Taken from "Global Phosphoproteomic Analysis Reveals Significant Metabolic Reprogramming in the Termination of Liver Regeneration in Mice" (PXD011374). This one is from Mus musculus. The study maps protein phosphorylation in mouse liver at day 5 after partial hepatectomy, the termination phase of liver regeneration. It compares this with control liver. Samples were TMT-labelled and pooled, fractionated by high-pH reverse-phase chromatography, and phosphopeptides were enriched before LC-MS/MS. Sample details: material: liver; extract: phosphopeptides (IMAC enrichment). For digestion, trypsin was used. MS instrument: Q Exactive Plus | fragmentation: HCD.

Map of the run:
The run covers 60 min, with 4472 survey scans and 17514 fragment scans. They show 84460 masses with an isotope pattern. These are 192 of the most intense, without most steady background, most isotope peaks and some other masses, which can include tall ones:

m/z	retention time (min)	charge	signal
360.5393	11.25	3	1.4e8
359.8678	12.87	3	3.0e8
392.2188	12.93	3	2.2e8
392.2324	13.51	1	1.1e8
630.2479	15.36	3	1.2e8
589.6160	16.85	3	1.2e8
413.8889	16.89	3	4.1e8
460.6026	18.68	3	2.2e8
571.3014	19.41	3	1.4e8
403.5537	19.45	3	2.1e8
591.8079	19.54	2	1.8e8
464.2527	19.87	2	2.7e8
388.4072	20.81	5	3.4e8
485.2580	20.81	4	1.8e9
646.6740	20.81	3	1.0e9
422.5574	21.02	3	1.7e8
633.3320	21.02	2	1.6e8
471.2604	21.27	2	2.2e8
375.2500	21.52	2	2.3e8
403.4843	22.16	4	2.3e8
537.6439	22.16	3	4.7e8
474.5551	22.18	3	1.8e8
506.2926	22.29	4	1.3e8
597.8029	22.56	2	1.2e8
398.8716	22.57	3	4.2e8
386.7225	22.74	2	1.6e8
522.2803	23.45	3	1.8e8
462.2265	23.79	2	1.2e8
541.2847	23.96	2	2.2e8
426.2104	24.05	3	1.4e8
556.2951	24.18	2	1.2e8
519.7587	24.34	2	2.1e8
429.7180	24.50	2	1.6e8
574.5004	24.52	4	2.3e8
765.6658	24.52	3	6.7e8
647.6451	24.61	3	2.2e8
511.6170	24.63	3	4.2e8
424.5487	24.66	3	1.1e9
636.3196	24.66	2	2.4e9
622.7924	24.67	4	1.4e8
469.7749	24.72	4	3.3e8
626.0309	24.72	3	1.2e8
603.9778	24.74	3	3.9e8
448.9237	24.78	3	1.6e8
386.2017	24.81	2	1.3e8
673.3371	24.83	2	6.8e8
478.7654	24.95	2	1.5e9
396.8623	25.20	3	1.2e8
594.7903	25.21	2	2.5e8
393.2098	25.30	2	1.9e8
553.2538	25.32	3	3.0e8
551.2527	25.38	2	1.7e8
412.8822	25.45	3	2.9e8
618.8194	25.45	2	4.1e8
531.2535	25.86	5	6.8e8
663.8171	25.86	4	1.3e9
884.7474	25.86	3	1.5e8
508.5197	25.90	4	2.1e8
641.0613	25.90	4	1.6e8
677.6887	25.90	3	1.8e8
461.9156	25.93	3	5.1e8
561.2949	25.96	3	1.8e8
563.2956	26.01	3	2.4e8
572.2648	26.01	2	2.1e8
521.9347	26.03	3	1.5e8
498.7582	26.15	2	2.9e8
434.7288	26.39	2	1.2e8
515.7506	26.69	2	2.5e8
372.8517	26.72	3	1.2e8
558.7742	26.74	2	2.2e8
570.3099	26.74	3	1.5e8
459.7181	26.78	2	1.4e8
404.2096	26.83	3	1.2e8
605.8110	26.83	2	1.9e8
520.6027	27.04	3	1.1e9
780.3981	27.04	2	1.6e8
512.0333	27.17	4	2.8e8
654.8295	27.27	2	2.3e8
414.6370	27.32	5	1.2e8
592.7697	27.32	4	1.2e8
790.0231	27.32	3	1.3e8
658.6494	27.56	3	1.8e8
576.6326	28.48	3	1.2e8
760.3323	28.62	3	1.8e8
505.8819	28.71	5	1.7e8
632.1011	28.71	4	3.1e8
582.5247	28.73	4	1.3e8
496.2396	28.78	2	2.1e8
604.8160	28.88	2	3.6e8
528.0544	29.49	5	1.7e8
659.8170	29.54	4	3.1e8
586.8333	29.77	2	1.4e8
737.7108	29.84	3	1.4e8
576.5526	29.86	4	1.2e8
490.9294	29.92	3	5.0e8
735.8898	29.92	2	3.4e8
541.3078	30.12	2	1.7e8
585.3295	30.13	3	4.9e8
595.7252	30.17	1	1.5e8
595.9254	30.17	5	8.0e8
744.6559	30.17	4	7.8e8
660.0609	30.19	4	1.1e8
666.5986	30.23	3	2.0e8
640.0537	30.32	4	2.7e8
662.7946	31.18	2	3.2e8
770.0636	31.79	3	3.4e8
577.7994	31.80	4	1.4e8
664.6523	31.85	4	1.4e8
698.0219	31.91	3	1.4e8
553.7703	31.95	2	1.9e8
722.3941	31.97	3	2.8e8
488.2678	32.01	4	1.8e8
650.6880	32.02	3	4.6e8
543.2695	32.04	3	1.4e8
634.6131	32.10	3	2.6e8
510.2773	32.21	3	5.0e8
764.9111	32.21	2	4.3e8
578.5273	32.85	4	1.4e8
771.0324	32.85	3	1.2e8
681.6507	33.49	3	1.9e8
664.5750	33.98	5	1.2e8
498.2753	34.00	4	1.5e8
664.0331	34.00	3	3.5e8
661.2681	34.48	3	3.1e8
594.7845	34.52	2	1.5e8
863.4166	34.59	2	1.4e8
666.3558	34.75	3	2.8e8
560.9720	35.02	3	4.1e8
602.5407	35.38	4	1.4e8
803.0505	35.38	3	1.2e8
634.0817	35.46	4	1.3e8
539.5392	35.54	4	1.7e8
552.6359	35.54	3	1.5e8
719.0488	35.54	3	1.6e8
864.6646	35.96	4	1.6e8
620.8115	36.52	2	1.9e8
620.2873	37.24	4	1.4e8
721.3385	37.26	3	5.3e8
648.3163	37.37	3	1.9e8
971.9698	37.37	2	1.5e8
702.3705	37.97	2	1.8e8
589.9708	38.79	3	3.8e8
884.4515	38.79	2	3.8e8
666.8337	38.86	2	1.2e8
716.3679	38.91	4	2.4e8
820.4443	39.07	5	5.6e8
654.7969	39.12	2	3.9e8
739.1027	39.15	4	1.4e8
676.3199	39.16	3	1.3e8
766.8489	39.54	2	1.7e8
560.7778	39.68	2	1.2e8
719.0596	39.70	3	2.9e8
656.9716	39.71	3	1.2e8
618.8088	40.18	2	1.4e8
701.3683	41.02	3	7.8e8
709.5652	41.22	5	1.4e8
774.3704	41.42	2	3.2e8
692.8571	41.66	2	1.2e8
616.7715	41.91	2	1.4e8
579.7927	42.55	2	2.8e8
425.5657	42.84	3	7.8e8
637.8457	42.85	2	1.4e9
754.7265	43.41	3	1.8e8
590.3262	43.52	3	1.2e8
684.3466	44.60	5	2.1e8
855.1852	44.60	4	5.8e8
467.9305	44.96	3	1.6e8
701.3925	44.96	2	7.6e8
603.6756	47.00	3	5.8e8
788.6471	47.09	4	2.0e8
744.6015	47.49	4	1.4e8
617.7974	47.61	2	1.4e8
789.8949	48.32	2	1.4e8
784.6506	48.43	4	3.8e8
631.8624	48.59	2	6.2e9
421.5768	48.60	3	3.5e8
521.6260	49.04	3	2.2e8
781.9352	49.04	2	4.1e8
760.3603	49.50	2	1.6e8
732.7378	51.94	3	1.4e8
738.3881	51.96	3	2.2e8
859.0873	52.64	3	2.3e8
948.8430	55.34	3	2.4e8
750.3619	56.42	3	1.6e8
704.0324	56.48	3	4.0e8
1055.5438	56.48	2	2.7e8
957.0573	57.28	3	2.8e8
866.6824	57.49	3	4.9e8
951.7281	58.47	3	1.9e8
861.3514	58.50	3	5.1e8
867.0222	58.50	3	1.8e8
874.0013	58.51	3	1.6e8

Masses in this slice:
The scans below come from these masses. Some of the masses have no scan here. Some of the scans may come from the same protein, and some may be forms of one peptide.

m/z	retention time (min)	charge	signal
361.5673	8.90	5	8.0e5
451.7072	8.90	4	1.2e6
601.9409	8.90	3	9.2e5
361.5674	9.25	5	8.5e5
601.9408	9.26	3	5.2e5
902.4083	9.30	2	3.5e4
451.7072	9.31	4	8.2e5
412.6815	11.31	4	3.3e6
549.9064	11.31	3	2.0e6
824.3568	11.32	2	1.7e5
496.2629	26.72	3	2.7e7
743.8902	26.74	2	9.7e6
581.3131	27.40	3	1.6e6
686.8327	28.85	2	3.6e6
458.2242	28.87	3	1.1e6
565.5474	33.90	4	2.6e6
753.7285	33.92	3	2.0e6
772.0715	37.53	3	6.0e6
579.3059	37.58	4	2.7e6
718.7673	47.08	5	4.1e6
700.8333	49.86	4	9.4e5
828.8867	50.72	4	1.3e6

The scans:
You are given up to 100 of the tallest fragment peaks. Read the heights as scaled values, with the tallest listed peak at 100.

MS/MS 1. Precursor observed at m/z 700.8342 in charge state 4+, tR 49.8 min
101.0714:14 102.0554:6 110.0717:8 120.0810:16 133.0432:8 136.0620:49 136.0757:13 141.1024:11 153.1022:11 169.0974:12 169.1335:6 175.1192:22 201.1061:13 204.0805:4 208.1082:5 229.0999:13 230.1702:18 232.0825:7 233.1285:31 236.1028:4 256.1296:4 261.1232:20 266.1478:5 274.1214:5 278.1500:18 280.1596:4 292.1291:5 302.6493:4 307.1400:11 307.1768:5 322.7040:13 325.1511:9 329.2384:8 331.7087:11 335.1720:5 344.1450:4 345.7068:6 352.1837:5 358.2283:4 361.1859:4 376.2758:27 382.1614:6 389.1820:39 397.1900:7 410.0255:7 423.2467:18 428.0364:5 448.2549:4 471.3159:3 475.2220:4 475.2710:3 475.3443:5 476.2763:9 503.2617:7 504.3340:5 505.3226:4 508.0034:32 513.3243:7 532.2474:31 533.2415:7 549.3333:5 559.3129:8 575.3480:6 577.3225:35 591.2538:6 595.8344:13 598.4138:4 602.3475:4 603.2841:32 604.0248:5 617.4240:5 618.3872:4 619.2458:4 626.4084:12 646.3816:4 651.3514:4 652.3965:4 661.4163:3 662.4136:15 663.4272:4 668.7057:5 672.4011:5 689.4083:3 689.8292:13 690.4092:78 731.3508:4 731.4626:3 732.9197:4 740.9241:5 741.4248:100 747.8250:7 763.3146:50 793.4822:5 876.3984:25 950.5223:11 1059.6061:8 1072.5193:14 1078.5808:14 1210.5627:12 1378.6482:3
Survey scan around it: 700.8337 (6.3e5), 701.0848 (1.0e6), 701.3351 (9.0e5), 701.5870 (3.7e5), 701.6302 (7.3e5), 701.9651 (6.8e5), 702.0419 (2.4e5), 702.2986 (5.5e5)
Peptide candidates:
  [TMT6plex]-VM[Oxidation]TIPYQPMPASS[Phospho]PVIC[Carbamidomethyl]AGGQDR | 80%
  [TMT6plex]-VM[Oxidation]TIPYQPMPAS[Phospho]SPVIC[Carbamidomethyl]AGGQDR | 15%
Protein: Poly(rC)-binding protein 1 (Pcbp1, P60335)
Ion assignments for the leading candidate: imm. Q at 101.0714 | imm. C(cam) at 133.0432 | imm. Y at 136.0757 | y1 at 175.1192 | whole tag at 230.1702 | int(PAS) at 256.1296 | b1 at 329.2384 | y7++ at 382.1614 | int(PYQ) at 389.1820 | int(PMPA) at 397.1900 | y4 at 475.2220 | b2 at 476.2763 | b3-CH4SO at 513.3243 | y5 at 532.2474 | b3-H2O at 559.3129 | b3 at 577.3225 | y6 at 603.2841 | int(PASS[Phospho]PV) at 619.2458 | b4-CH4SO at 626.4084 | a4 at 662.4136 | b4-H2O at 672.4011 | b4 at 690.4092 | y14++ at 747.8250 | y7 at 763.3146 | y8 at 876.3984 | b6 at 950.5223 | y10 at 1072.5193 | b7 at 1078.5808

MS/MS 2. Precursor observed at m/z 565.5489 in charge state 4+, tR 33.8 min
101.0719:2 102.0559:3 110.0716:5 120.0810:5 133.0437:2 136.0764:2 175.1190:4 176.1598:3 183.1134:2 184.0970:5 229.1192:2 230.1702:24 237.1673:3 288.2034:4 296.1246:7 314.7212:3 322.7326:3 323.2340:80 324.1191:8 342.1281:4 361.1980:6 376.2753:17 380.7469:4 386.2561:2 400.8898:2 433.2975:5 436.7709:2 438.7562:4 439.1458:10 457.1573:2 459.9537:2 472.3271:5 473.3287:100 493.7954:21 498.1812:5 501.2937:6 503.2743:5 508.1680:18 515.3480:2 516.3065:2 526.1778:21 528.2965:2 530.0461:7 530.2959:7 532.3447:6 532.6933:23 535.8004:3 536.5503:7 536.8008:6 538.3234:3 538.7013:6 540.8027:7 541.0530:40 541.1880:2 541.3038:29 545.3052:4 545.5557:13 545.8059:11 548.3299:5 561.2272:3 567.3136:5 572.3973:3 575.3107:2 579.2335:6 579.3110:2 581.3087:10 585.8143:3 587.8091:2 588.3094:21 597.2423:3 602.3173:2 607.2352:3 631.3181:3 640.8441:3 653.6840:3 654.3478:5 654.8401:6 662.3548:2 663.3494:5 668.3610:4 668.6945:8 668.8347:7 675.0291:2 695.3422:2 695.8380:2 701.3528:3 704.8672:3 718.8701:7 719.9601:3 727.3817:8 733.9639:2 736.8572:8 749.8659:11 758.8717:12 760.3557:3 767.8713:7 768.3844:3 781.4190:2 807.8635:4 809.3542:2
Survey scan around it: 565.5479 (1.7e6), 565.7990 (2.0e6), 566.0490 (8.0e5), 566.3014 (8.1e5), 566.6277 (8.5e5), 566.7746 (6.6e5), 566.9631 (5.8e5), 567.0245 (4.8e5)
Peptide candidates:
  [TMT6plex]-C[Carbamidomethyl]K[TMT6plex]EETS[Phospho]PEDLRK[TMT6plex] | 90%
  [TMT6plex]-C[Carbamidomethyl]K[TMT6plex]EET[Phospho]SPEDLRK[TMT6plex] | 5%
Protein: M-phase phosphoprotein 8 (Mphosph8, Q3TYA6)
Ion assignments for the leading candidate: imm. E at 102.0559 | imm. C(cam) at 133.0437 | whole tag at 230.1702 | y3-NH3++ at 314.7212 | y3++ at 323.2340 | int(PED-H2O) at 324.1191 | int(PED) at 342.1281 | y1 at 376.2753 | y4++ at 380.7469 | b3++ at 438.7562 | y6++ at 493.7954 | b4++ at 503.2743 | y2-NH3 at 515.3480 | precursor-H3PO4++++ at 541.0530 | precursor-H3PO4++++ isotope at 541.3038 | b6-H3PO4++ at 588.3094 | b8-H3PO4++ at 701.3528 | b9-H3PO4++ at 758.8717 | b9++ at 807.8635

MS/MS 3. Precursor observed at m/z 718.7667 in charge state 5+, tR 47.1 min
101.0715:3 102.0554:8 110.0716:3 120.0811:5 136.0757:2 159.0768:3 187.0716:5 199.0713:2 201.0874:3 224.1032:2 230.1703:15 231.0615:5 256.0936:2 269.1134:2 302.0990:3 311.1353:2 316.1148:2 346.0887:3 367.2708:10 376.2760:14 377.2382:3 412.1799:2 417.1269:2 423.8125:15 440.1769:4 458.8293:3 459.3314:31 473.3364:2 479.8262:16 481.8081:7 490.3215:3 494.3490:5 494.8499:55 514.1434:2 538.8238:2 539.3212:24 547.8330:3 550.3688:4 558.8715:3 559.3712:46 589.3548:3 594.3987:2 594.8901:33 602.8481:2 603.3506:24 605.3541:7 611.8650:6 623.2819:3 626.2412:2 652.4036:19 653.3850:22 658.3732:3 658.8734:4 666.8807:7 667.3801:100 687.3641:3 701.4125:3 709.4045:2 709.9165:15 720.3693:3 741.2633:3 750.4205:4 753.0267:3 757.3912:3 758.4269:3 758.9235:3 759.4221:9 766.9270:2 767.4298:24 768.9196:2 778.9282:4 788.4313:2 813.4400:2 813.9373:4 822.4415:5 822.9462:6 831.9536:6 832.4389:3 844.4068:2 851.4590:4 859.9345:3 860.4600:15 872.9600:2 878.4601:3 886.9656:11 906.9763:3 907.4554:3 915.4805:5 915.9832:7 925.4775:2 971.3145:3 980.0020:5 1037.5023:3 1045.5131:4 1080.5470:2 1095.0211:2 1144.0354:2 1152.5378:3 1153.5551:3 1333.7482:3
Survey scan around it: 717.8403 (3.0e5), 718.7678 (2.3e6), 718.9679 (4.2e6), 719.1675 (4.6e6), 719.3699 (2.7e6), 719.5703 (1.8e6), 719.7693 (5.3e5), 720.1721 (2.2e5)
Peptide candidates:
  [TMT6plex]-FIDK[TMT6plex]DQQPS[Phospho]GSEGEDDDAEAALK[TMT6plex]K[TMT6plex] | 70%
  [TMT6plex]-FIDK[TMT6plex]DQQPSGS[Phospho]EGEDDDAEAALK[TMT6plex]K[TMT6plex] | 25%
Protein: THUMP domain-containing protein 1 (Thumpd1, Q99J36)
Ion assignments for the leading candidate: imm. Q at 101.0715 | imm. E at 102.0554 | imm. F at 120.0811 | int(EG-CO) at 159.0768 | int(EG) at 187.0716 | int(AE) at 201.0874 | whole tag at 230.1703 | int(DD) at 231.0615 | int(GED) at 302.0990 | int(EGE) at 316.1148 | int(DDD) at 346.0887 | y2++ at 367.2708 | y1 at 376.2760 | b1 at 377.2382 | int(GEDD) at 417.1269 | y3++ at 423.8125 | y4++ at 459.3314 | b4++ at 481.8081 | b2 at 490.3215 | y5++ at 494.8499 | b5++ at 539.3212 | y6-H2O++ at 550.3688 | y6++ at 559.3712 | y7++ at 594.8901 | b6++ at 603.3506 | b3 at 605.3541 | y8++ at 652.4036 | b7-H2O++ at 658.3732 | b7-NH3++ at 658.8734 | b7++ at 667.3801 | y9++ at 709.9165 | b9-H3PO4++ at 750.4205 | y17+++ at 753.0267 | y10-H2O++ at 758.4269 | y10-NH3++ at 758.9235 | y10++ at 767.4298 | b10-H3PO4++ at 778.9282 | b11-H3PO4++ at 822.4415 | y11-H2O++ at 822.9462 | y11++ at 831.9536 | y12-H2O++ at 851.4590 | y12++ at 860.4600 | b12-H3PO4++ at 886.9656 | b13-H3PO4++ at 915.4805 | y13-H2O++ at 915.9832 | b14-H3PO4++ at 980.0020 | b15-H3PO4++ at 1037.5023 | b16-H3PO4++ at 1095.0211 | b17-H3PO4++ at 1152.5378 | b7 at 1333.7482

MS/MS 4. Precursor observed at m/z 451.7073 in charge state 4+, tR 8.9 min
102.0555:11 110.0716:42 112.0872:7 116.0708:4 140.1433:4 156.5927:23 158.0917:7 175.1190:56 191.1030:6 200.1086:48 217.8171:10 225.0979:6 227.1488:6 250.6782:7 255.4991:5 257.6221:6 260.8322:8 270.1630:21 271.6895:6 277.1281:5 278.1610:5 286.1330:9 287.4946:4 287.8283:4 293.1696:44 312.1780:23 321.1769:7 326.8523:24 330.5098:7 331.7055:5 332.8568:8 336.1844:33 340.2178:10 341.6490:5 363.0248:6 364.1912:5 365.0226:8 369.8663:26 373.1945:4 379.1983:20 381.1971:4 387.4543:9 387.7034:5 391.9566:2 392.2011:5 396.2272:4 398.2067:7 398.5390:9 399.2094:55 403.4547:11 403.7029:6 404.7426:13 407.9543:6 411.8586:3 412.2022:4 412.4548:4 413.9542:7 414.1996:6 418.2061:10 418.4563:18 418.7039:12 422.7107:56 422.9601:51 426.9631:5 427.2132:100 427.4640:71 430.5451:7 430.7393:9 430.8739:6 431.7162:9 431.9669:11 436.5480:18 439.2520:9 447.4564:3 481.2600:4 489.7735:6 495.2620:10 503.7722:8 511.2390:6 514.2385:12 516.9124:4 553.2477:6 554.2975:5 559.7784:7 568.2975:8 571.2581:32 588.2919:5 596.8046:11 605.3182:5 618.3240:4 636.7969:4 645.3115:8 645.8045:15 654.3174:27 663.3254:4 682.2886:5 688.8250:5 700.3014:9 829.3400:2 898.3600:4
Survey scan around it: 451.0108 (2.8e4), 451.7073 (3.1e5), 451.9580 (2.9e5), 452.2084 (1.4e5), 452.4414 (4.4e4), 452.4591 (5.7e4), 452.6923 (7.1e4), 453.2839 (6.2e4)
Peptide candidates:
  [TMT6plex]-RRHES[Phospho]EEGDSHR | 99%
Protein: Pre-mRNA 3'-end-processing factor FIP1 (Fip1l1, Q9D824)
Ion assignments: imm. E at 102.0555 | imm. H at 110.0716 | imm. R-NH3 at 112.0872 | y2++ at 156.5927 | y1-NH3 at 158.0917 | y1 at 175.1190 | y3-H2O++ at 191.1030 | y3++ at 200.1086 | int(SH) at 225.0979 | b3+++ at 227.1488 | y4++ at 257.6221 | b4+++ at 270.1630 | b2++ at 271.6895 | y5-H2O++ at 277.1281 | y5++ at 286.1330 | y2 at 312.1780 | b3-NH3++ at 331.7055 | b3++ at 340.2178 | y6-H2O++ at 341.6490 | y3-H2O at 381.1971 | b4-NH3++ at 396.2272 | y3 at 399.2094 | b4++ at 404.7426 | b7+++ at 411.8586 | precursor-H3PO4++++ at 427.2132 | precursor-H3PO4++++ isotope at 427.4640 | b5-H3PO4++ at 439.2520 | b6-H3PO4++ at 503.7722 | y4 at 514.2385 | y5-H2O at 553.2477 | b7-H3PO4++ at 568.2975 | y5 at 571.2581 | b8-H3PO4++ at 596.8046 | b9-H3PO4++ at 654.3174 | y6-H2O at 682.2886 | y6 at 700.3014 | y7 at 829.3400 | y8-H3PO4 at 898.3600

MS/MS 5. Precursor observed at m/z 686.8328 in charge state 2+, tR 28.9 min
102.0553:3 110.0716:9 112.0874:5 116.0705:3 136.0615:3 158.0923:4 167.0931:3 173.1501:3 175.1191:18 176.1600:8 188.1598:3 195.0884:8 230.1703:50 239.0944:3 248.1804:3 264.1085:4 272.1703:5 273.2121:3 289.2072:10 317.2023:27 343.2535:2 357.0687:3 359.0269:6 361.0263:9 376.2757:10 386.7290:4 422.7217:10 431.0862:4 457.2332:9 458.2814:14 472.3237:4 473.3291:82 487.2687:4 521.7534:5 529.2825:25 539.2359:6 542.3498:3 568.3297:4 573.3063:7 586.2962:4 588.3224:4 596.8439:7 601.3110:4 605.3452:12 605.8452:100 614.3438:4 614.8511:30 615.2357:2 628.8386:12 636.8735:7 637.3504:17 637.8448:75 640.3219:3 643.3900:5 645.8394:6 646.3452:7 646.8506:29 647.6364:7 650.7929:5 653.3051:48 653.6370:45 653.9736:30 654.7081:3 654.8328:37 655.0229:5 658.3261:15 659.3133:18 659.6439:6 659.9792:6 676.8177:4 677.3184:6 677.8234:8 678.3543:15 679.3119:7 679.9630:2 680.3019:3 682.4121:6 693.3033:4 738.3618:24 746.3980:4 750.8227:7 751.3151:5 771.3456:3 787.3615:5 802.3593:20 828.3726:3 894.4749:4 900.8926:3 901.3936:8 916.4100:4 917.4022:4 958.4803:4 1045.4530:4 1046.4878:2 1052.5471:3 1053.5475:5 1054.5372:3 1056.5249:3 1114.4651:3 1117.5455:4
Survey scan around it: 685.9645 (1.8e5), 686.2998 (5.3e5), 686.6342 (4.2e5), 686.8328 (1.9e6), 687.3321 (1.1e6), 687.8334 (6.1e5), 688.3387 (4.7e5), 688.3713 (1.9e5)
Peptide candidates:
  [TMT6plex]-SPDGM[Oxidation]S[Phospho]PK[TMT6plex] | 99%
Protein: Myosin IXb (Myo9b, E9PZW8)
Ion assignments: whole tag at 230.1703 | a1 at 289.2072 | b1 at 317.2023 | y1 at 376.2757 | y2 at 473.3291 | b3 at 529.2825 | y3-H3PO4 at 542.3498 | precursor-H3PO4++ at 637.8448 | y3 at 640.3219 | precursor-CH4SO++ at 654.8328 | precursor-H2O++ at 677.8234 | y4 at 787.3615 | b6-H3PO4 at 802.3593 | y7-H3PO4 at 958.4803

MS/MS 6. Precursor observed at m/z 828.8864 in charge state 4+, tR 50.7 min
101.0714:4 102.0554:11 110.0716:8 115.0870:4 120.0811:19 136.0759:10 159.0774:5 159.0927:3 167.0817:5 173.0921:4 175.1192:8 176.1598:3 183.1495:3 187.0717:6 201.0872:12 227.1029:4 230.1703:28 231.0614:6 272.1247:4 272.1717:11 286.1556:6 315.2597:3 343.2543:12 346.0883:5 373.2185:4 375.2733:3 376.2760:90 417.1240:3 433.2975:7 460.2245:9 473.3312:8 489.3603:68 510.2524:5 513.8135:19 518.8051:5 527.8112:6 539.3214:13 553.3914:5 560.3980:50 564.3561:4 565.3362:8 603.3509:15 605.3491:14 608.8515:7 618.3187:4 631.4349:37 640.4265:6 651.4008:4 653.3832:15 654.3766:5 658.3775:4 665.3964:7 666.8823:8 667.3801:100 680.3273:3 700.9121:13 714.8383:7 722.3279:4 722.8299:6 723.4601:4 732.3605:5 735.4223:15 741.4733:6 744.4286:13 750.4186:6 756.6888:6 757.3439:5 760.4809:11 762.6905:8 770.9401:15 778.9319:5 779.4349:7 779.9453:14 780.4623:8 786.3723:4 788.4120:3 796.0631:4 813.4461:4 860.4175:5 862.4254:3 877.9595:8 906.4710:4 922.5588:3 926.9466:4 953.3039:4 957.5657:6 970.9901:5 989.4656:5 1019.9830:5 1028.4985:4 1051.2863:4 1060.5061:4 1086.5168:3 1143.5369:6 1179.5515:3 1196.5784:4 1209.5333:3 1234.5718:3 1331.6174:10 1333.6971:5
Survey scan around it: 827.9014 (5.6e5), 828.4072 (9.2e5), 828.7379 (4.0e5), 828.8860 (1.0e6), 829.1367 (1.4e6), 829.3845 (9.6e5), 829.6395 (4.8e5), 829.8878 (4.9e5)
Peptide candidates:
  [TMT6plex]-FIDK[TMT6plex]DQQPS[Phospho]GS[Phospho]EGEDDDAEAALK[TMT6plex] | 98%
Protein: THUMP domain-containing protein 1 (Thumpd1, Q99J36)
Ion assignments: imm. Q at 101.0714 | imm. E at 102.0554 | imm. F at 120.0811 | int(EG-CO) at 159.0774 | int(AE-CO) at 173.0921 | int(EG) at 187.0717 | int(AE) at 201.0872 | whole tag at 230.1703 | int(DD) at 231.0614 | int(AEA) at 272.1247 | int(DDD) at 346.0883 | y1 at 376.2760 | int(GEDD) at 417.1240 | y2 at 489.3603 | b5++ at 539.3214 | y3 at 560.3980 | b6++ at 603.3509 | b3 at 605.3491 | y4 at 631.4349 | b7-H2O++ at 658.3775 | b7++ at 667.3801 | b9-H3PO4++ at 750.4186 | y5 at 760.4809 | b10-H3PO4++ at 778.9319 | b10-H3PO4++ isotope at 779.4349 | b11-H3PO4++ at 862.4254 | b12-H3PO4++ at 926.9466 | b14-H3PO4++ at 1019.9830

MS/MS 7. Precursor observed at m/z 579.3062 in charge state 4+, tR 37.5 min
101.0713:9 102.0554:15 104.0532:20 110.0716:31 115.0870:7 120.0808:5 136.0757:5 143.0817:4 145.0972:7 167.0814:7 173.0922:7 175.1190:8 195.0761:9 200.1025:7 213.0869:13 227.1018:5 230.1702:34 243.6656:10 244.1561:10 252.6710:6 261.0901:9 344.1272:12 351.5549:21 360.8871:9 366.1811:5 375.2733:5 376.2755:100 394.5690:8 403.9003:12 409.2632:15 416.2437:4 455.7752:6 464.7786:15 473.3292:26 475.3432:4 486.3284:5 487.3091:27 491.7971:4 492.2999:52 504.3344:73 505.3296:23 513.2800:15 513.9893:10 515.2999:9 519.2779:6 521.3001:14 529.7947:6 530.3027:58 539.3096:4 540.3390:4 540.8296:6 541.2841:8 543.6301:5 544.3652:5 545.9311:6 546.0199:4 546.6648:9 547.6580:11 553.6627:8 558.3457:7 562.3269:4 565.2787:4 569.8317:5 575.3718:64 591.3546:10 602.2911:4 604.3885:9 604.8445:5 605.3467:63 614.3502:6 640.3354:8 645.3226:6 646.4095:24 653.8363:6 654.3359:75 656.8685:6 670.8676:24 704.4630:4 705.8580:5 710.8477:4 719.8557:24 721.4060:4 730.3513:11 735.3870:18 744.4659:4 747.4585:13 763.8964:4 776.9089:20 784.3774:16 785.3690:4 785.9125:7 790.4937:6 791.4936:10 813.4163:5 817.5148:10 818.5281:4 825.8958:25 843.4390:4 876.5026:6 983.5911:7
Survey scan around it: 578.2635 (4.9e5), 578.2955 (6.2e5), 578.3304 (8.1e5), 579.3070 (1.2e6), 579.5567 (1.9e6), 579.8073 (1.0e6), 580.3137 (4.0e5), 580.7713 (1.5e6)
Peptide candidates:
  [TMT6plex]-K[TMT6plex]ETPS[Phospho]PEMETAAQK[TMT6plex] | 99%
Protein: Myosin IXb (Myo9b, E9PZW8)
Ion assignments: imm. Q at 101.0713 | imm. E at 102.0554 | imm. M at 104.0532 | int(AA-CO) at 115.0870 | int(AA) at 143.0817 | int(TA-CO) at 145.0972 | int(TA) at 173.0922 | int(AQ) at 200.1025 | int(PE) at 227.1018 | whole tag at 230.1702 | y2-NH3++ at 244.1561 | y2++ at 252.6710 | int(EM) at 261.0901 | y1 at 376.2755 | b3++ at 409.2632 | y2-NH3 at 487.3091 | b5-H3PO4++ at 492.2999 | y2 at 504.3344 | b6-H3PO4++ at 540.8296 | b5++ at 541.2841 | y3-NH3 at 558.3457 | y3 at 575.3718 | b7-H3PO4++ at 605.3467 | y4 at 646.4095 | b7++ at 654.3359 | b8-H3PO4++ at 670.8676 | b8-H2O++ at 710.8477 | b8++ at 719.8557 | b9-H3PO4++ at 735.3870 | y5 at 747.4585 | b9++ at 784.3774 | b10-H3PO4++ at 785.9125 | b3 at 817.5148 | b10-H2O++ at 825.8958 | y6 at 876.5026 | b5-H3PO4 at 983.5911

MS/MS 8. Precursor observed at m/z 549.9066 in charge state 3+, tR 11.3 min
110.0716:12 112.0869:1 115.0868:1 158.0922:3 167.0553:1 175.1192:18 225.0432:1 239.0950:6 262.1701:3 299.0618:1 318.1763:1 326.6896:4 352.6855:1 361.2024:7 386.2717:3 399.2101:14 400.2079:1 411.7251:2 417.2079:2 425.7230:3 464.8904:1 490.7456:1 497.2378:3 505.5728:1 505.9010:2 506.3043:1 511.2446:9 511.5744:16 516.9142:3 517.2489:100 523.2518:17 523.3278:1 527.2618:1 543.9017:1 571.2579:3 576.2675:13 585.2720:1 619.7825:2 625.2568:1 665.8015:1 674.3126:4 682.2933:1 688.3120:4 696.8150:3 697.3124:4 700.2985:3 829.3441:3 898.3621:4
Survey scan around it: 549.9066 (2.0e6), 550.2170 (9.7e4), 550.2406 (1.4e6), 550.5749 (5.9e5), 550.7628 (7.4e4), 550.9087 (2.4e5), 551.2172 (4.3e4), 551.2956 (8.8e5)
Against scan 4, the neutral mass is about 156.10 Da lighter. Recurring here: that scan's y1, y3, y5, y6 and y7. Moved by the same mass, divided by the ion's charge: that scan's b3++ to 262.1701 (b2++ here), b4++ to 326.6896 (b3++ here).
Peptide candidates:
  [TMT6plex]-RHES[Phospho]EEGDSHR | 99%
Protein: Pre-mRNA 3'-end-processing factor FIP1 (Fip1l1, Q9D824)
Ion assignments: imm. H at 110.0716 | imm. R-NH3 at 112.0869 | y1-NH3 at 158.0922 | y1 at 175.1192 | b2++ at 262.1701 | b3-NH3++ at 318.1763 | b3++ at 326.6896 | b4-H3PO4++ at 361.2024 | b1 at 386.2717 | y3 at 399.2101 | b5-H3PO4++ at 425.7230 | b2-NH3 at 506.3043 | precursor-H3PO4+++ at 517.2489 | b2 at 523.3278 | precursor-H2O+++ at 543.9017 | y5 at 571.2579 | b8-H3PO4++ at 576.2675 | b9-H3PO4++ at 619.7825 | b8++ at 625.2568 | y6-H2O at 682.2933 | b10-H3PO4++ at 688.3120 | y6 at 700.2985 | y7 at 829.3441 | y8-H3PO4 at 898.3621

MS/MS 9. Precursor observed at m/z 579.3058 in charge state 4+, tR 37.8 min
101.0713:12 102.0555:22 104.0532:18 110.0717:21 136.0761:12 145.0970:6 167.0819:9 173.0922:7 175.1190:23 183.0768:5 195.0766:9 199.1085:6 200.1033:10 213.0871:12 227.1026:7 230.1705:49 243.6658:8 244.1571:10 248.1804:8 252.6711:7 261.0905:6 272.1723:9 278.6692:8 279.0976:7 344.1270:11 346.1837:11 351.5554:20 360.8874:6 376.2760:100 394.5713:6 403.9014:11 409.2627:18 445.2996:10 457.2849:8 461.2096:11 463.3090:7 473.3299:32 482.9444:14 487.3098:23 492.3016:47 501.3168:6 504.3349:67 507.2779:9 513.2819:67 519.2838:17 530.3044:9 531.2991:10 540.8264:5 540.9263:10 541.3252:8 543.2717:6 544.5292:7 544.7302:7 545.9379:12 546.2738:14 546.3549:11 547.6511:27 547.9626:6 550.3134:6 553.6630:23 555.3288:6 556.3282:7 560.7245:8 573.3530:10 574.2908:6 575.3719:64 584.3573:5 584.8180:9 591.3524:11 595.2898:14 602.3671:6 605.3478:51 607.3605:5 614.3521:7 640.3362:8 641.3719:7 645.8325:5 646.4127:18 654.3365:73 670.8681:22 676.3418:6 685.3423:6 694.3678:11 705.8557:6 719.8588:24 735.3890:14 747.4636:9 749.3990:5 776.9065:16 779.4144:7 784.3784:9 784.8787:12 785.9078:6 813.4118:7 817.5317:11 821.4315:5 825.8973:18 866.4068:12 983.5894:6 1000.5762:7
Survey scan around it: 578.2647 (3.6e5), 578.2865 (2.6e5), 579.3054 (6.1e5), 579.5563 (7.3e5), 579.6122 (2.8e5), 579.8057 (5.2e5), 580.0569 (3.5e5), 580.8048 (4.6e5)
Same precursor as scan 7 and at about the same time. The peaks in common include that scan's b8++, b9++, y1, y2, y2++, y3, y4 and y5.
Peptide candidates:
  [TMT6plex]-K[TMT6plex]ETPS[Phospho]PEMETAAQK[TMT6plex] | 98%
Protein: Myosin IXb (Myo9b, E9PZW8)
Ion assignments: imm. Q at 101.0713 | imm. E at 102.0555 | imm. M at 104.0532 | int(TA-CO) at 145.0970 | int(TA) at 173.0922 | int(TP) at 199.1085 | int(AQ) at 200.1033 | int(PE) at 227.1026 | whole tag at 230.1705 | y2-NH3++ at 244.1571 | y2++ at 252.6711 | int(EM) at 261.0905 | y1 at 376.2760 | b3++ at 409.2627 | y2-NH3 at 487.3098 | b5-H3PO4++ at 492.3016 | y2 at 504.3349 | b6-H3PO4++ at 540.8264 | y3 at 575.3719 | b7-H3PO4++ at 605.3478 | y4 at 646.4127 | b7++ at 654.3365 | b8-H3PO4++ at 670.8681 | b8++ at 719.8588 | b9-H3PO4++ at 735.3890 | y5 at 747.4636 | b9++ at 784.3784 | b9++ isotope at 784.8787 | b10-H3PO4++ at 785.9078 | b11-H3PO4++ at 821.4315 | b10-H2O++ at 825.8973 | b5-H3PO4 at 983.5894

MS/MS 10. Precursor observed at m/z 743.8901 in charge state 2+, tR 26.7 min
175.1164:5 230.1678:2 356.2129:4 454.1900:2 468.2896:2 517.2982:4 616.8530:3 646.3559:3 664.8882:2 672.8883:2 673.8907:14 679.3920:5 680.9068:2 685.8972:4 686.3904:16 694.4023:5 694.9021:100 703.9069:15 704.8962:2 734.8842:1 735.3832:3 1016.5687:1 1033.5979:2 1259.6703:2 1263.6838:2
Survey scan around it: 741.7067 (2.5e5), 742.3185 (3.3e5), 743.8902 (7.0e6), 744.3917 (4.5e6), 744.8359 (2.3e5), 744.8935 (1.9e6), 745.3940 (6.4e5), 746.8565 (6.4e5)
Peptide candidates:
  [TMT6plex]-GS[Phospho]PTRPNPPVR | 90%
Protein: Dihydropyrimidinase-related protein 3 (Dpysl3, Q62188)
Ion assignments: y1 at 175.1164 | whole tag at 230.1678 | b2-H3PO4 at 356.2129 | b2 at 454.1900 | y4 at 468.2896 | y9++ at 517.2982 | y6 at 679.3920 | precursor-H3PO4++ at 694.9021 | precursor-H2O++ at 734.8842 | precursor-NH3++ at 735.3832 | y9-NH3 at 1016.5687 | y9 at 1033.5979

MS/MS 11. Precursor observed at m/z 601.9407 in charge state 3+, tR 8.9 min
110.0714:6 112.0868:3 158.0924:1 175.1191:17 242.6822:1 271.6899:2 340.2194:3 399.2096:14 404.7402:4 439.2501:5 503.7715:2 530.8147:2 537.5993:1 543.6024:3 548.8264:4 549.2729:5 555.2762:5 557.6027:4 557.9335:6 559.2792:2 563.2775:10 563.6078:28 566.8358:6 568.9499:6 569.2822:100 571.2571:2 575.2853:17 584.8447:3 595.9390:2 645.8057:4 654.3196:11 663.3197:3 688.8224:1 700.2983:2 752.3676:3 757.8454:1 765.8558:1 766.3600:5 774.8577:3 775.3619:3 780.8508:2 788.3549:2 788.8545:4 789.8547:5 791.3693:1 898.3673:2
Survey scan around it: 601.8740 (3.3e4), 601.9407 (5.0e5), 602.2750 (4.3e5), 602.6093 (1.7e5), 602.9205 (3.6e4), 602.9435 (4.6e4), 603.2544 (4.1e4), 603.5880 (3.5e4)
The same neutral mass as scan 4, at another charge and at about the same time. Shared peaks include scan 4's b2++, b3++, b4++, y1, y3, y5 and y6.
Peptide candidates:
  [TMT6plex]-RRHES[Phospho]EEGDSHR | 99%
Protein: Pre-mRNA 3'-end-processing factor FIP1 (Fip1l1, Q9D824)
Ion assignments: imm. H at 110.0714 | imm. R-NH3 at 112.0868 | y1-NH3 at 158.0924 | y1 at 175.1191 | b2++ at 271.6899 | b3++ at 340.2194 | y3 at 399.2096 | b4++ at 404.7402 | b5-H3PO4++ at 439.2501 | b6-H3PO4++ at 503.7715 | precursor-H3PO4+++ at 569.2822 | y5 at 571.2571 | precursor-H2O+++ at 595.9390 | b9-H3PO4++ at 654.3196 | y6 at 700.2983 | b11-H3PO4++ at 766.3600 | y8-H3PO4 at 898.3673

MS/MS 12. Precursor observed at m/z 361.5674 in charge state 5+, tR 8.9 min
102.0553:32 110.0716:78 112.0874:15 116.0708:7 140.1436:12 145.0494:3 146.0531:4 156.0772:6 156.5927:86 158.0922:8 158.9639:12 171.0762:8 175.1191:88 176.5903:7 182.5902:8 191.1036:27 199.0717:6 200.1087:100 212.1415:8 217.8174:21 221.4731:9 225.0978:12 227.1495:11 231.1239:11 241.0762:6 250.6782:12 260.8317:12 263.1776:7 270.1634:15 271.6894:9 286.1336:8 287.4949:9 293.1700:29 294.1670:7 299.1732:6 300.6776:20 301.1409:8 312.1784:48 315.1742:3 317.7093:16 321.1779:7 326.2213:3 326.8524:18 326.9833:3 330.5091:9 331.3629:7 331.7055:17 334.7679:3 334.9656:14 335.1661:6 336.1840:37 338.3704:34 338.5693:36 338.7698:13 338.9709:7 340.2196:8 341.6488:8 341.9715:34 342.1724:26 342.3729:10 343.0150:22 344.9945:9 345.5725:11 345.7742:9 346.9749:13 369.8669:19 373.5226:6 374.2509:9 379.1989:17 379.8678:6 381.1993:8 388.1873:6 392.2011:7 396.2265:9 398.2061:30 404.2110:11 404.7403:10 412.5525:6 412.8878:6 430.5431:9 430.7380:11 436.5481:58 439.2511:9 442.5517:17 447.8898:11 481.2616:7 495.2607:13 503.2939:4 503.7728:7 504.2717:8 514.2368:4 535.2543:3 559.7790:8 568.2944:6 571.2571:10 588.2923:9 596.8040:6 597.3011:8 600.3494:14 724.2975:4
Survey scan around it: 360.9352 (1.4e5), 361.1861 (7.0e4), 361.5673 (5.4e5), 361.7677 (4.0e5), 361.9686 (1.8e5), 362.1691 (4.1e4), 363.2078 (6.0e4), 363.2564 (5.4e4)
The same neutral mass as scan 11, at another charge and at about the same time. The peaks in common include that scan's b2++, b3++, b4++, y1 and y5.
Peptide candidates:
  [TMT6plex]-RRHES[Phospho]EEGDSHR | 99%
Protein: Pre-mRNA 3'-end-processing factor FIP1 (Fip1l1, Q9D824)
Ion assignments: imm. E at 102.0553 | imm. H at 110.0716 | imm. R-NH3 at 112.0874 | y2++ at 156.5927 | y1-NH3 at 158.0922 | y1 at 175.1191 | y3-H2O++ at 191.1036 | y3++ at 200.1087 | int(SH) at 225.0978 | b3+++ at 227.1495 | b2-NH3++ at 263.1776 | b4+++ at 270.1634 | b2++ at 271.6894 | y5++ at 286.1336 | y2-H2O at 294.1670 | y2 at 312.1784 | b3-NH3++ at 331.7055 | b3++ at 340.2196 | y6-H2O++ at 341.6488 | precursor-H3PO4^5 at 341.9715 | precursor-H3PO4^5 isotope at 342.1724 | precursor-H3PO4^5 2nd isotope at 342.3729 | y3-H2O at 381.1993 | b4-NH3++ at 396.2265 | b4++ at 404.7403 | b5-H3PO4++ at 439.2511 | b6-H3PO4++ at 503.7728 | b6-H3PO4++ isotope at 504.2717 | y4 at 514.2368 | b7-H3PO4++ at 568.2944 | y5 at 571.2571 | b8-H3PO4++ at 596.8040 | b8-H3PO4++ isotope at 597.3011

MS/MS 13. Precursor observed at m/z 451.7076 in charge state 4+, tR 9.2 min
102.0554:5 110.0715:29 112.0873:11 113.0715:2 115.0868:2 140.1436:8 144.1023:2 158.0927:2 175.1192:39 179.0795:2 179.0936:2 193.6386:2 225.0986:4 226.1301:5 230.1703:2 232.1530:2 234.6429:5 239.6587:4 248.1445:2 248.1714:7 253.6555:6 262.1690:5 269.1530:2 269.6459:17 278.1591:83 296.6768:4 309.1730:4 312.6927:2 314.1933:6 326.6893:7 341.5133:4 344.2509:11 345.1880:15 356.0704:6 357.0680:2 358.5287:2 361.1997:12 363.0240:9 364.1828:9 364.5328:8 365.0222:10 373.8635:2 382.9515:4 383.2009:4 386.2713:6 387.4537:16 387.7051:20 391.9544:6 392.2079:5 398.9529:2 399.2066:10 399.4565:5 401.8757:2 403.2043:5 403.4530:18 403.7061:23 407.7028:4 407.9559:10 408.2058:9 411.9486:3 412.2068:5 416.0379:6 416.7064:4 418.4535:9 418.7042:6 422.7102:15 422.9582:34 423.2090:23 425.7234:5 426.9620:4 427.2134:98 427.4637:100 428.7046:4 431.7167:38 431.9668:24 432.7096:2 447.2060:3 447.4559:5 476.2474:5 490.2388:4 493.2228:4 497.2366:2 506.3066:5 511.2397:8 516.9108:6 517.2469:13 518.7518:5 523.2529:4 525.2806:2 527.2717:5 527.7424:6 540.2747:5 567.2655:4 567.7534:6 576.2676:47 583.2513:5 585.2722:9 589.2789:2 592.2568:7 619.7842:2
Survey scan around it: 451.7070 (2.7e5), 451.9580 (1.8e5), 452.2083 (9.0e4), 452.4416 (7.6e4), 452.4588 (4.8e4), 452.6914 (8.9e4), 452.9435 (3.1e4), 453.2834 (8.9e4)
Against scan 8, the neutral mass is about 156.10 Da heavier. The peaks in common include that scan's b1, b2++, b3++ and y1.
Peptide candidates:
  [TMT6plex]-RHES[Phospho]EEGDSHRR | 99%
Protein: Pre-mRNA 3'-end-processing factor FIP1 (Fip1l1, Q9D824)
Ion assignments: imm. E at 102.0554 | imm. H at 110.0715 | imm. R-NH3 at 112.0873 | y1-NH3 at 158.0927 | y1 at 175.1192 | b1++ at 193.6386 | int(SH) at 225.0986 | y3-NH3++ at 226.1301 | whole tag at 230.1703 | y3++ at 234.6429 | b2-NH3++ at 253.6555 | b2++ at 262.1690 | y4-H2O++ at 269.1530 | y4-NH3++ at 269.6459 | y4++ at 278.1591 | y2-NH3 at 314.1933 | b3++ at 326.6893 | b4-H3PO4++ at 361.1997 | y6++ at 364.1828 | b1 at 386.2713 | b5-H3PO4++ at 425.7234 | precursor-H3PO4++++ at 427.2134 | precursor-H3PO4++++ isotope at 427.4637 | y7++ at 428.7046 | precursor-H2O++++ at 447.2060 | precursor-NH3++++ at 447.4559 | b6-H3PO4++ at 490.2388 | y8++ at 493.2228 | b2-NH3 at 506.3066 | b7-H3PO4++ at 518.7518 | b8-H3PO4++ at 576.2676 | y10-H3PO4++ at 592.2568 | b9-H3PO4++ at 619.7842

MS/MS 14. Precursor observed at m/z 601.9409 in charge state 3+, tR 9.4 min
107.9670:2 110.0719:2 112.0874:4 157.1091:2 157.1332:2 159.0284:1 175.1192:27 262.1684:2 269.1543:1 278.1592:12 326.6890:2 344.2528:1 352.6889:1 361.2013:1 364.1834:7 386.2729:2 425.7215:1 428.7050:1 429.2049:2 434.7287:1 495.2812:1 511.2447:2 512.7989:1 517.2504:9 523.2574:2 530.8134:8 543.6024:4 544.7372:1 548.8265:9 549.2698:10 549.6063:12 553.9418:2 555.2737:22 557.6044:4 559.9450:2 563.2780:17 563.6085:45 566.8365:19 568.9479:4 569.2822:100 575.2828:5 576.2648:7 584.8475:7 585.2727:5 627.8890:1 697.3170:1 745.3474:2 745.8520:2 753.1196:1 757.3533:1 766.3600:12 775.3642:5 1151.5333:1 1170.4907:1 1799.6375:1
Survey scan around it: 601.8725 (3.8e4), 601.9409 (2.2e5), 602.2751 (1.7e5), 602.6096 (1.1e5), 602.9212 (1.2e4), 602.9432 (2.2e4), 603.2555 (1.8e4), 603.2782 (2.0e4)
Same neutral mass as scan 13, at another charge and at about the same time. Recurring here: scan 13's b1, b2++, b3++, y1, y4++, y6++ and y7++.
Peptide candidates:
  [TMT6plex]-RHES[Phospho]EEGDSHRR | 99%
Protein: Pre-mRNA 3'-end-processing factor FIP1 (Fip1l1, Q9D824)
Ion assignments: imm. H at 110.0719 | imm. R-NH3 at 112.0874 | y1-H2O at 157.1091 | y1 at 175.1192 | b2++ at 262.1684 | y4-H2O++ at 269.1543 | y4++ at 278.1592 | b3++ at 326.6890 | b4-H3PO4++ at 361.2013 | y6++ at 364.1834 | b1 at 386.2729 | b5-H3PO4++ at 425.7215 | y7++ at 428.7050 | precursor-H3PO4+++ at 569.2822 | b8-H3PO4++ at 576.2648 | b11-H3PO4++ at 766.3600 | b8-H3PO4 at 1151.5333

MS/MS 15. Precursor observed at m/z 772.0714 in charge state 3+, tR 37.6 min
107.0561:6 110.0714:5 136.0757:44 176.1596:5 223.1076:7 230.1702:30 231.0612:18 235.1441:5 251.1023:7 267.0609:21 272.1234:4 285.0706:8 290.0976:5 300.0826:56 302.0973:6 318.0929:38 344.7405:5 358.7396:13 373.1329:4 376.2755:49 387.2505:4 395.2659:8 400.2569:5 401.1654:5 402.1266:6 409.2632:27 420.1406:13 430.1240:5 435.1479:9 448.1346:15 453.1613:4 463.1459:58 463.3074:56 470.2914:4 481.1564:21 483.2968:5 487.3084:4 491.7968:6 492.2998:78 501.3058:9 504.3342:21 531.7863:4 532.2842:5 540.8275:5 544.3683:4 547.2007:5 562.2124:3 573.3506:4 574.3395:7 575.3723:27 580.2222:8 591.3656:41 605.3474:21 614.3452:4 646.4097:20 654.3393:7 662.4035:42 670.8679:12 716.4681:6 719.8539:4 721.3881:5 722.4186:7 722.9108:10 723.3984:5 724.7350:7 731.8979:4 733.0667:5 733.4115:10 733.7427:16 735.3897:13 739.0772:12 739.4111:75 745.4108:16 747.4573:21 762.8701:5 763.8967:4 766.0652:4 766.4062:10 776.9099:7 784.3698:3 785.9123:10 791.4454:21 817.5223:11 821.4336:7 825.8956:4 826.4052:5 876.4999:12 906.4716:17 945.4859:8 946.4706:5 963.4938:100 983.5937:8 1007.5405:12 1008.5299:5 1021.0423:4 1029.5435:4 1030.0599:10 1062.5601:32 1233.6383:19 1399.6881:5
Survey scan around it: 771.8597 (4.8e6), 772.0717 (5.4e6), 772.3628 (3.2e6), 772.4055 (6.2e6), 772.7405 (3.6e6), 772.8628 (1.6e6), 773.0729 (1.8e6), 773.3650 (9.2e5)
The same neutral mass as scan 9, in a different charge state and at about the same time. Shared peaks include that scan's b3++, b7++, b8++, y1, y2, y3, y4 and y5.
Peptide candidates:
  [TMT6plex]-K[TMT6plex]ETPS[Phospho]PEMETAAQK[TMT6plex] | 99%
Protein: Myosin IXb (Myo9b, E9PZW8)
Ion assignments: whole tag at 230.1702 | b2++ at 358.7396 | y1 at 376.2755 | b3-H2O++ at 400.2569 | b3++ at 409.2632 | y2-NH3 at 487.3084 | b5-H3PO4++ at 492.2998 | y2 at 504.3342 | b5-H2O++ at 532.2842 | b6-H3PO4++ at 540.8275 | y3 at 575.3723 | b7-H3PO4++ at 605.3474 | y4 at 646.4097 | b7++ at 654.3393 | b8-H3PO4++ at 670.8679 | b2 at 716.4681 | b8++ at 719.8539 | b9-H3PO4++ at 735.3897 | precursor-H3PO4+++ at 739.4111 | y5 at 747.4573 | precursor-H2O+++ at 766.0652 | precursor-H2O+++ isotope at 766.4062 | b10-H3PO4++ at 785.9123 | b3 at 817.5223 | b11-H3PO4++ at 821.4336 | b10-H2O++ at 825.8956 | y6 at 876.4999 | b5-H3PO4 at 983.5937 | y7 at 1007.5405 | y9 at 1233.6383

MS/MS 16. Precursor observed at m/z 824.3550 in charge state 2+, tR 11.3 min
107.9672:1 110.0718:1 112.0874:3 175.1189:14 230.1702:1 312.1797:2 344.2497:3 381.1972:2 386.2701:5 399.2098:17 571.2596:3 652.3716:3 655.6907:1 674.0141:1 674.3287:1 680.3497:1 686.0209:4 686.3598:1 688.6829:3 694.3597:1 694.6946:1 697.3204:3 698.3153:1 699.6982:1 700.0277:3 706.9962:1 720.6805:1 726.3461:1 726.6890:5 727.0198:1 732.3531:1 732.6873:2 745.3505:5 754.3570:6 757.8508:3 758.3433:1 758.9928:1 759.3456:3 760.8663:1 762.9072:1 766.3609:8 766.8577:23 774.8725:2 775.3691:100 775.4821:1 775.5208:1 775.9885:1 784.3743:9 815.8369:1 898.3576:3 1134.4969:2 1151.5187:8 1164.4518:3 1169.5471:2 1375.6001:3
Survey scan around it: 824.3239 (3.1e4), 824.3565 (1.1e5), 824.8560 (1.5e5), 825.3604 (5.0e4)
Same neutral mass as scan 8, at another charge and at about the same time. Shared peaks include scan 8's b1, y1, y3 and y5.
Peptide candidates:
  [TMT6plex]-RHES[Phospho]EEGDSHR | 99%
Protein: Pre-mRNA 3'-end-processing factor FIP1 (Fip1l1, Q9D824)
Ion assignments: imm. H at 110.0718 | imm. R-NH3 at 112.0874 | y1 at 175.1189 | whole tag at 230.1702 | y2 at 312.1797 | y3-H2O at 381.1972 | b1 at 386.2701 | y3 at 399.2098 | y5 at 571.2596 | b3 at 652.3716 | precursor-H3PO4++ at 775.3691 | precursor-NH3++ at 815.8369 | y8-H3PO4 at 898.3576 | b8-H3PO4 at 1151.5187 | y10-H3PO4 at 1164.4518 | b10-H3PO4 at 1375.6001

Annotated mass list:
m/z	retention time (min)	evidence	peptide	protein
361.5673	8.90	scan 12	[TMT6plex]-RRHES[Phospho]EEGDSHR	Fip1l1
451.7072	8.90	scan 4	[TMT6plex]-RRHES[Phospho]EEGDSHR	Fip1l1
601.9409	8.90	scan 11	[TMT6plex]-RRHES[Phospho]EEGDSHR	Fip1l1
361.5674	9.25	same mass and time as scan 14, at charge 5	[TMT6plex]-RHES[Phospho]EEGDSHRR	Fip1l1
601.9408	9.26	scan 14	[TMT6plex]-RHES[Phospho]EEGDSHRR	Fip1l1
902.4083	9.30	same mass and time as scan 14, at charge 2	[TMT6plex]-RHES[Phospho]EEGDSHRR	Fip1l1
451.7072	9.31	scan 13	[TMT6plex]-RHES[Phospho]EEGDSHRR	Fip1l1
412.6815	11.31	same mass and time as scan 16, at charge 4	[TMT6plex]-RHES[Phospho]EEGDSHR	Fip1l1
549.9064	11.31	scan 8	[TMT6plex]-RHES[Phospho]EEGDSHR	Fip1l1
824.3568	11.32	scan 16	[TMT6plex]-RHES[Phospho]EEGDSHR	Fip1l1
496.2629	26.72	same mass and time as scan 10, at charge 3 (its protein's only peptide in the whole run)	[TMT6plex]-GS[Phospho]PTRPNPPVR	Dpysl3 (rests on one peptide)
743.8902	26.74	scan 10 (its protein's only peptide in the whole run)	[TMT6plex]-GS[Phospho]PTRPNPPVR	Dpysl3 (rests on one peptide)
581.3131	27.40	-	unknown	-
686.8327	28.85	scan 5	[TMT6plex]-SPDGM[Oxidation]S[Phospho]PK[TMT6plex]	Myo9b
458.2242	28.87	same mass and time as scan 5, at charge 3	[TMT6plex]-SPDGM[Oxidation]S[Phospho]PK[TMT6plex]	Myo9b
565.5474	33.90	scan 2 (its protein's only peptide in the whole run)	[TMT6plex]-C[Carbamidomethyl]K[TMT6plex]EETS[Phospho]PEDLRK[TMT6plex] (site uncertain)	Mphosph8 (rests on one peptide)
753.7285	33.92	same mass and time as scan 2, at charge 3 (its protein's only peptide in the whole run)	[TMT6plex]-C[Carbamidomethyl]K[TMT6plex]EETS[Phospho]PEDLRK[TMT6plex] (site uncertain)	Mphosph8 (rests on one peptide)
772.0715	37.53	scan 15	[TMT6plex]-K[TMT6plex]ETPS[Phospho]PEMETAAQK[TMT6plex]	Myo9b
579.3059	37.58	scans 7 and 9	[TMT6plex]-K[TMT6plex]ETPS[Phospho]PEMETAAQK[TMT6plex]	Myo9b
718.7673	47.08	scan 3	[TMT6plex]-FIDK[TMT6plex]DQQPS[Phospho]GSEGEDDDAEAALK[TMT6plex]K[TMT6plex] (site uncertain)	Thumpd1
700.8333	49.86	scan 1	[TMT6plex]-VM[Oxidation]TIPYQPMPASS[Phospho]PVIC[Carbamidomethyl]AGGQDR (site uncertain)	Pcbp1
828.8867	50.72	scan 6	[TMT6plex]-FIDK[TMT6plex]DQQPS[Phospho]GS[Phospho]EGEDDDAEAALK[TMT6plex]	Thumpd1

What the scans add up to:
- Scans 3 and 6: 2 peptides of THUMP domain-containing protein 1 (Thumpd1, Q99J36). These scans cover residues 78-101 of its 350 residues.
- Scans 4, 8, 11, 12, 13, 14 and 16: 3 peptides of Pre-mRNA 3'-end-processing factor FIP1 (Fip1l1, Q9D824). These scans cover residues 537-549 of its 581 residues.
- Scans 5, 7, 9 and 15: 2 peptides of Myosin IXb (Myo9b, E9PZW8). These scans cover residues 1101-1122 of its 2128 residues.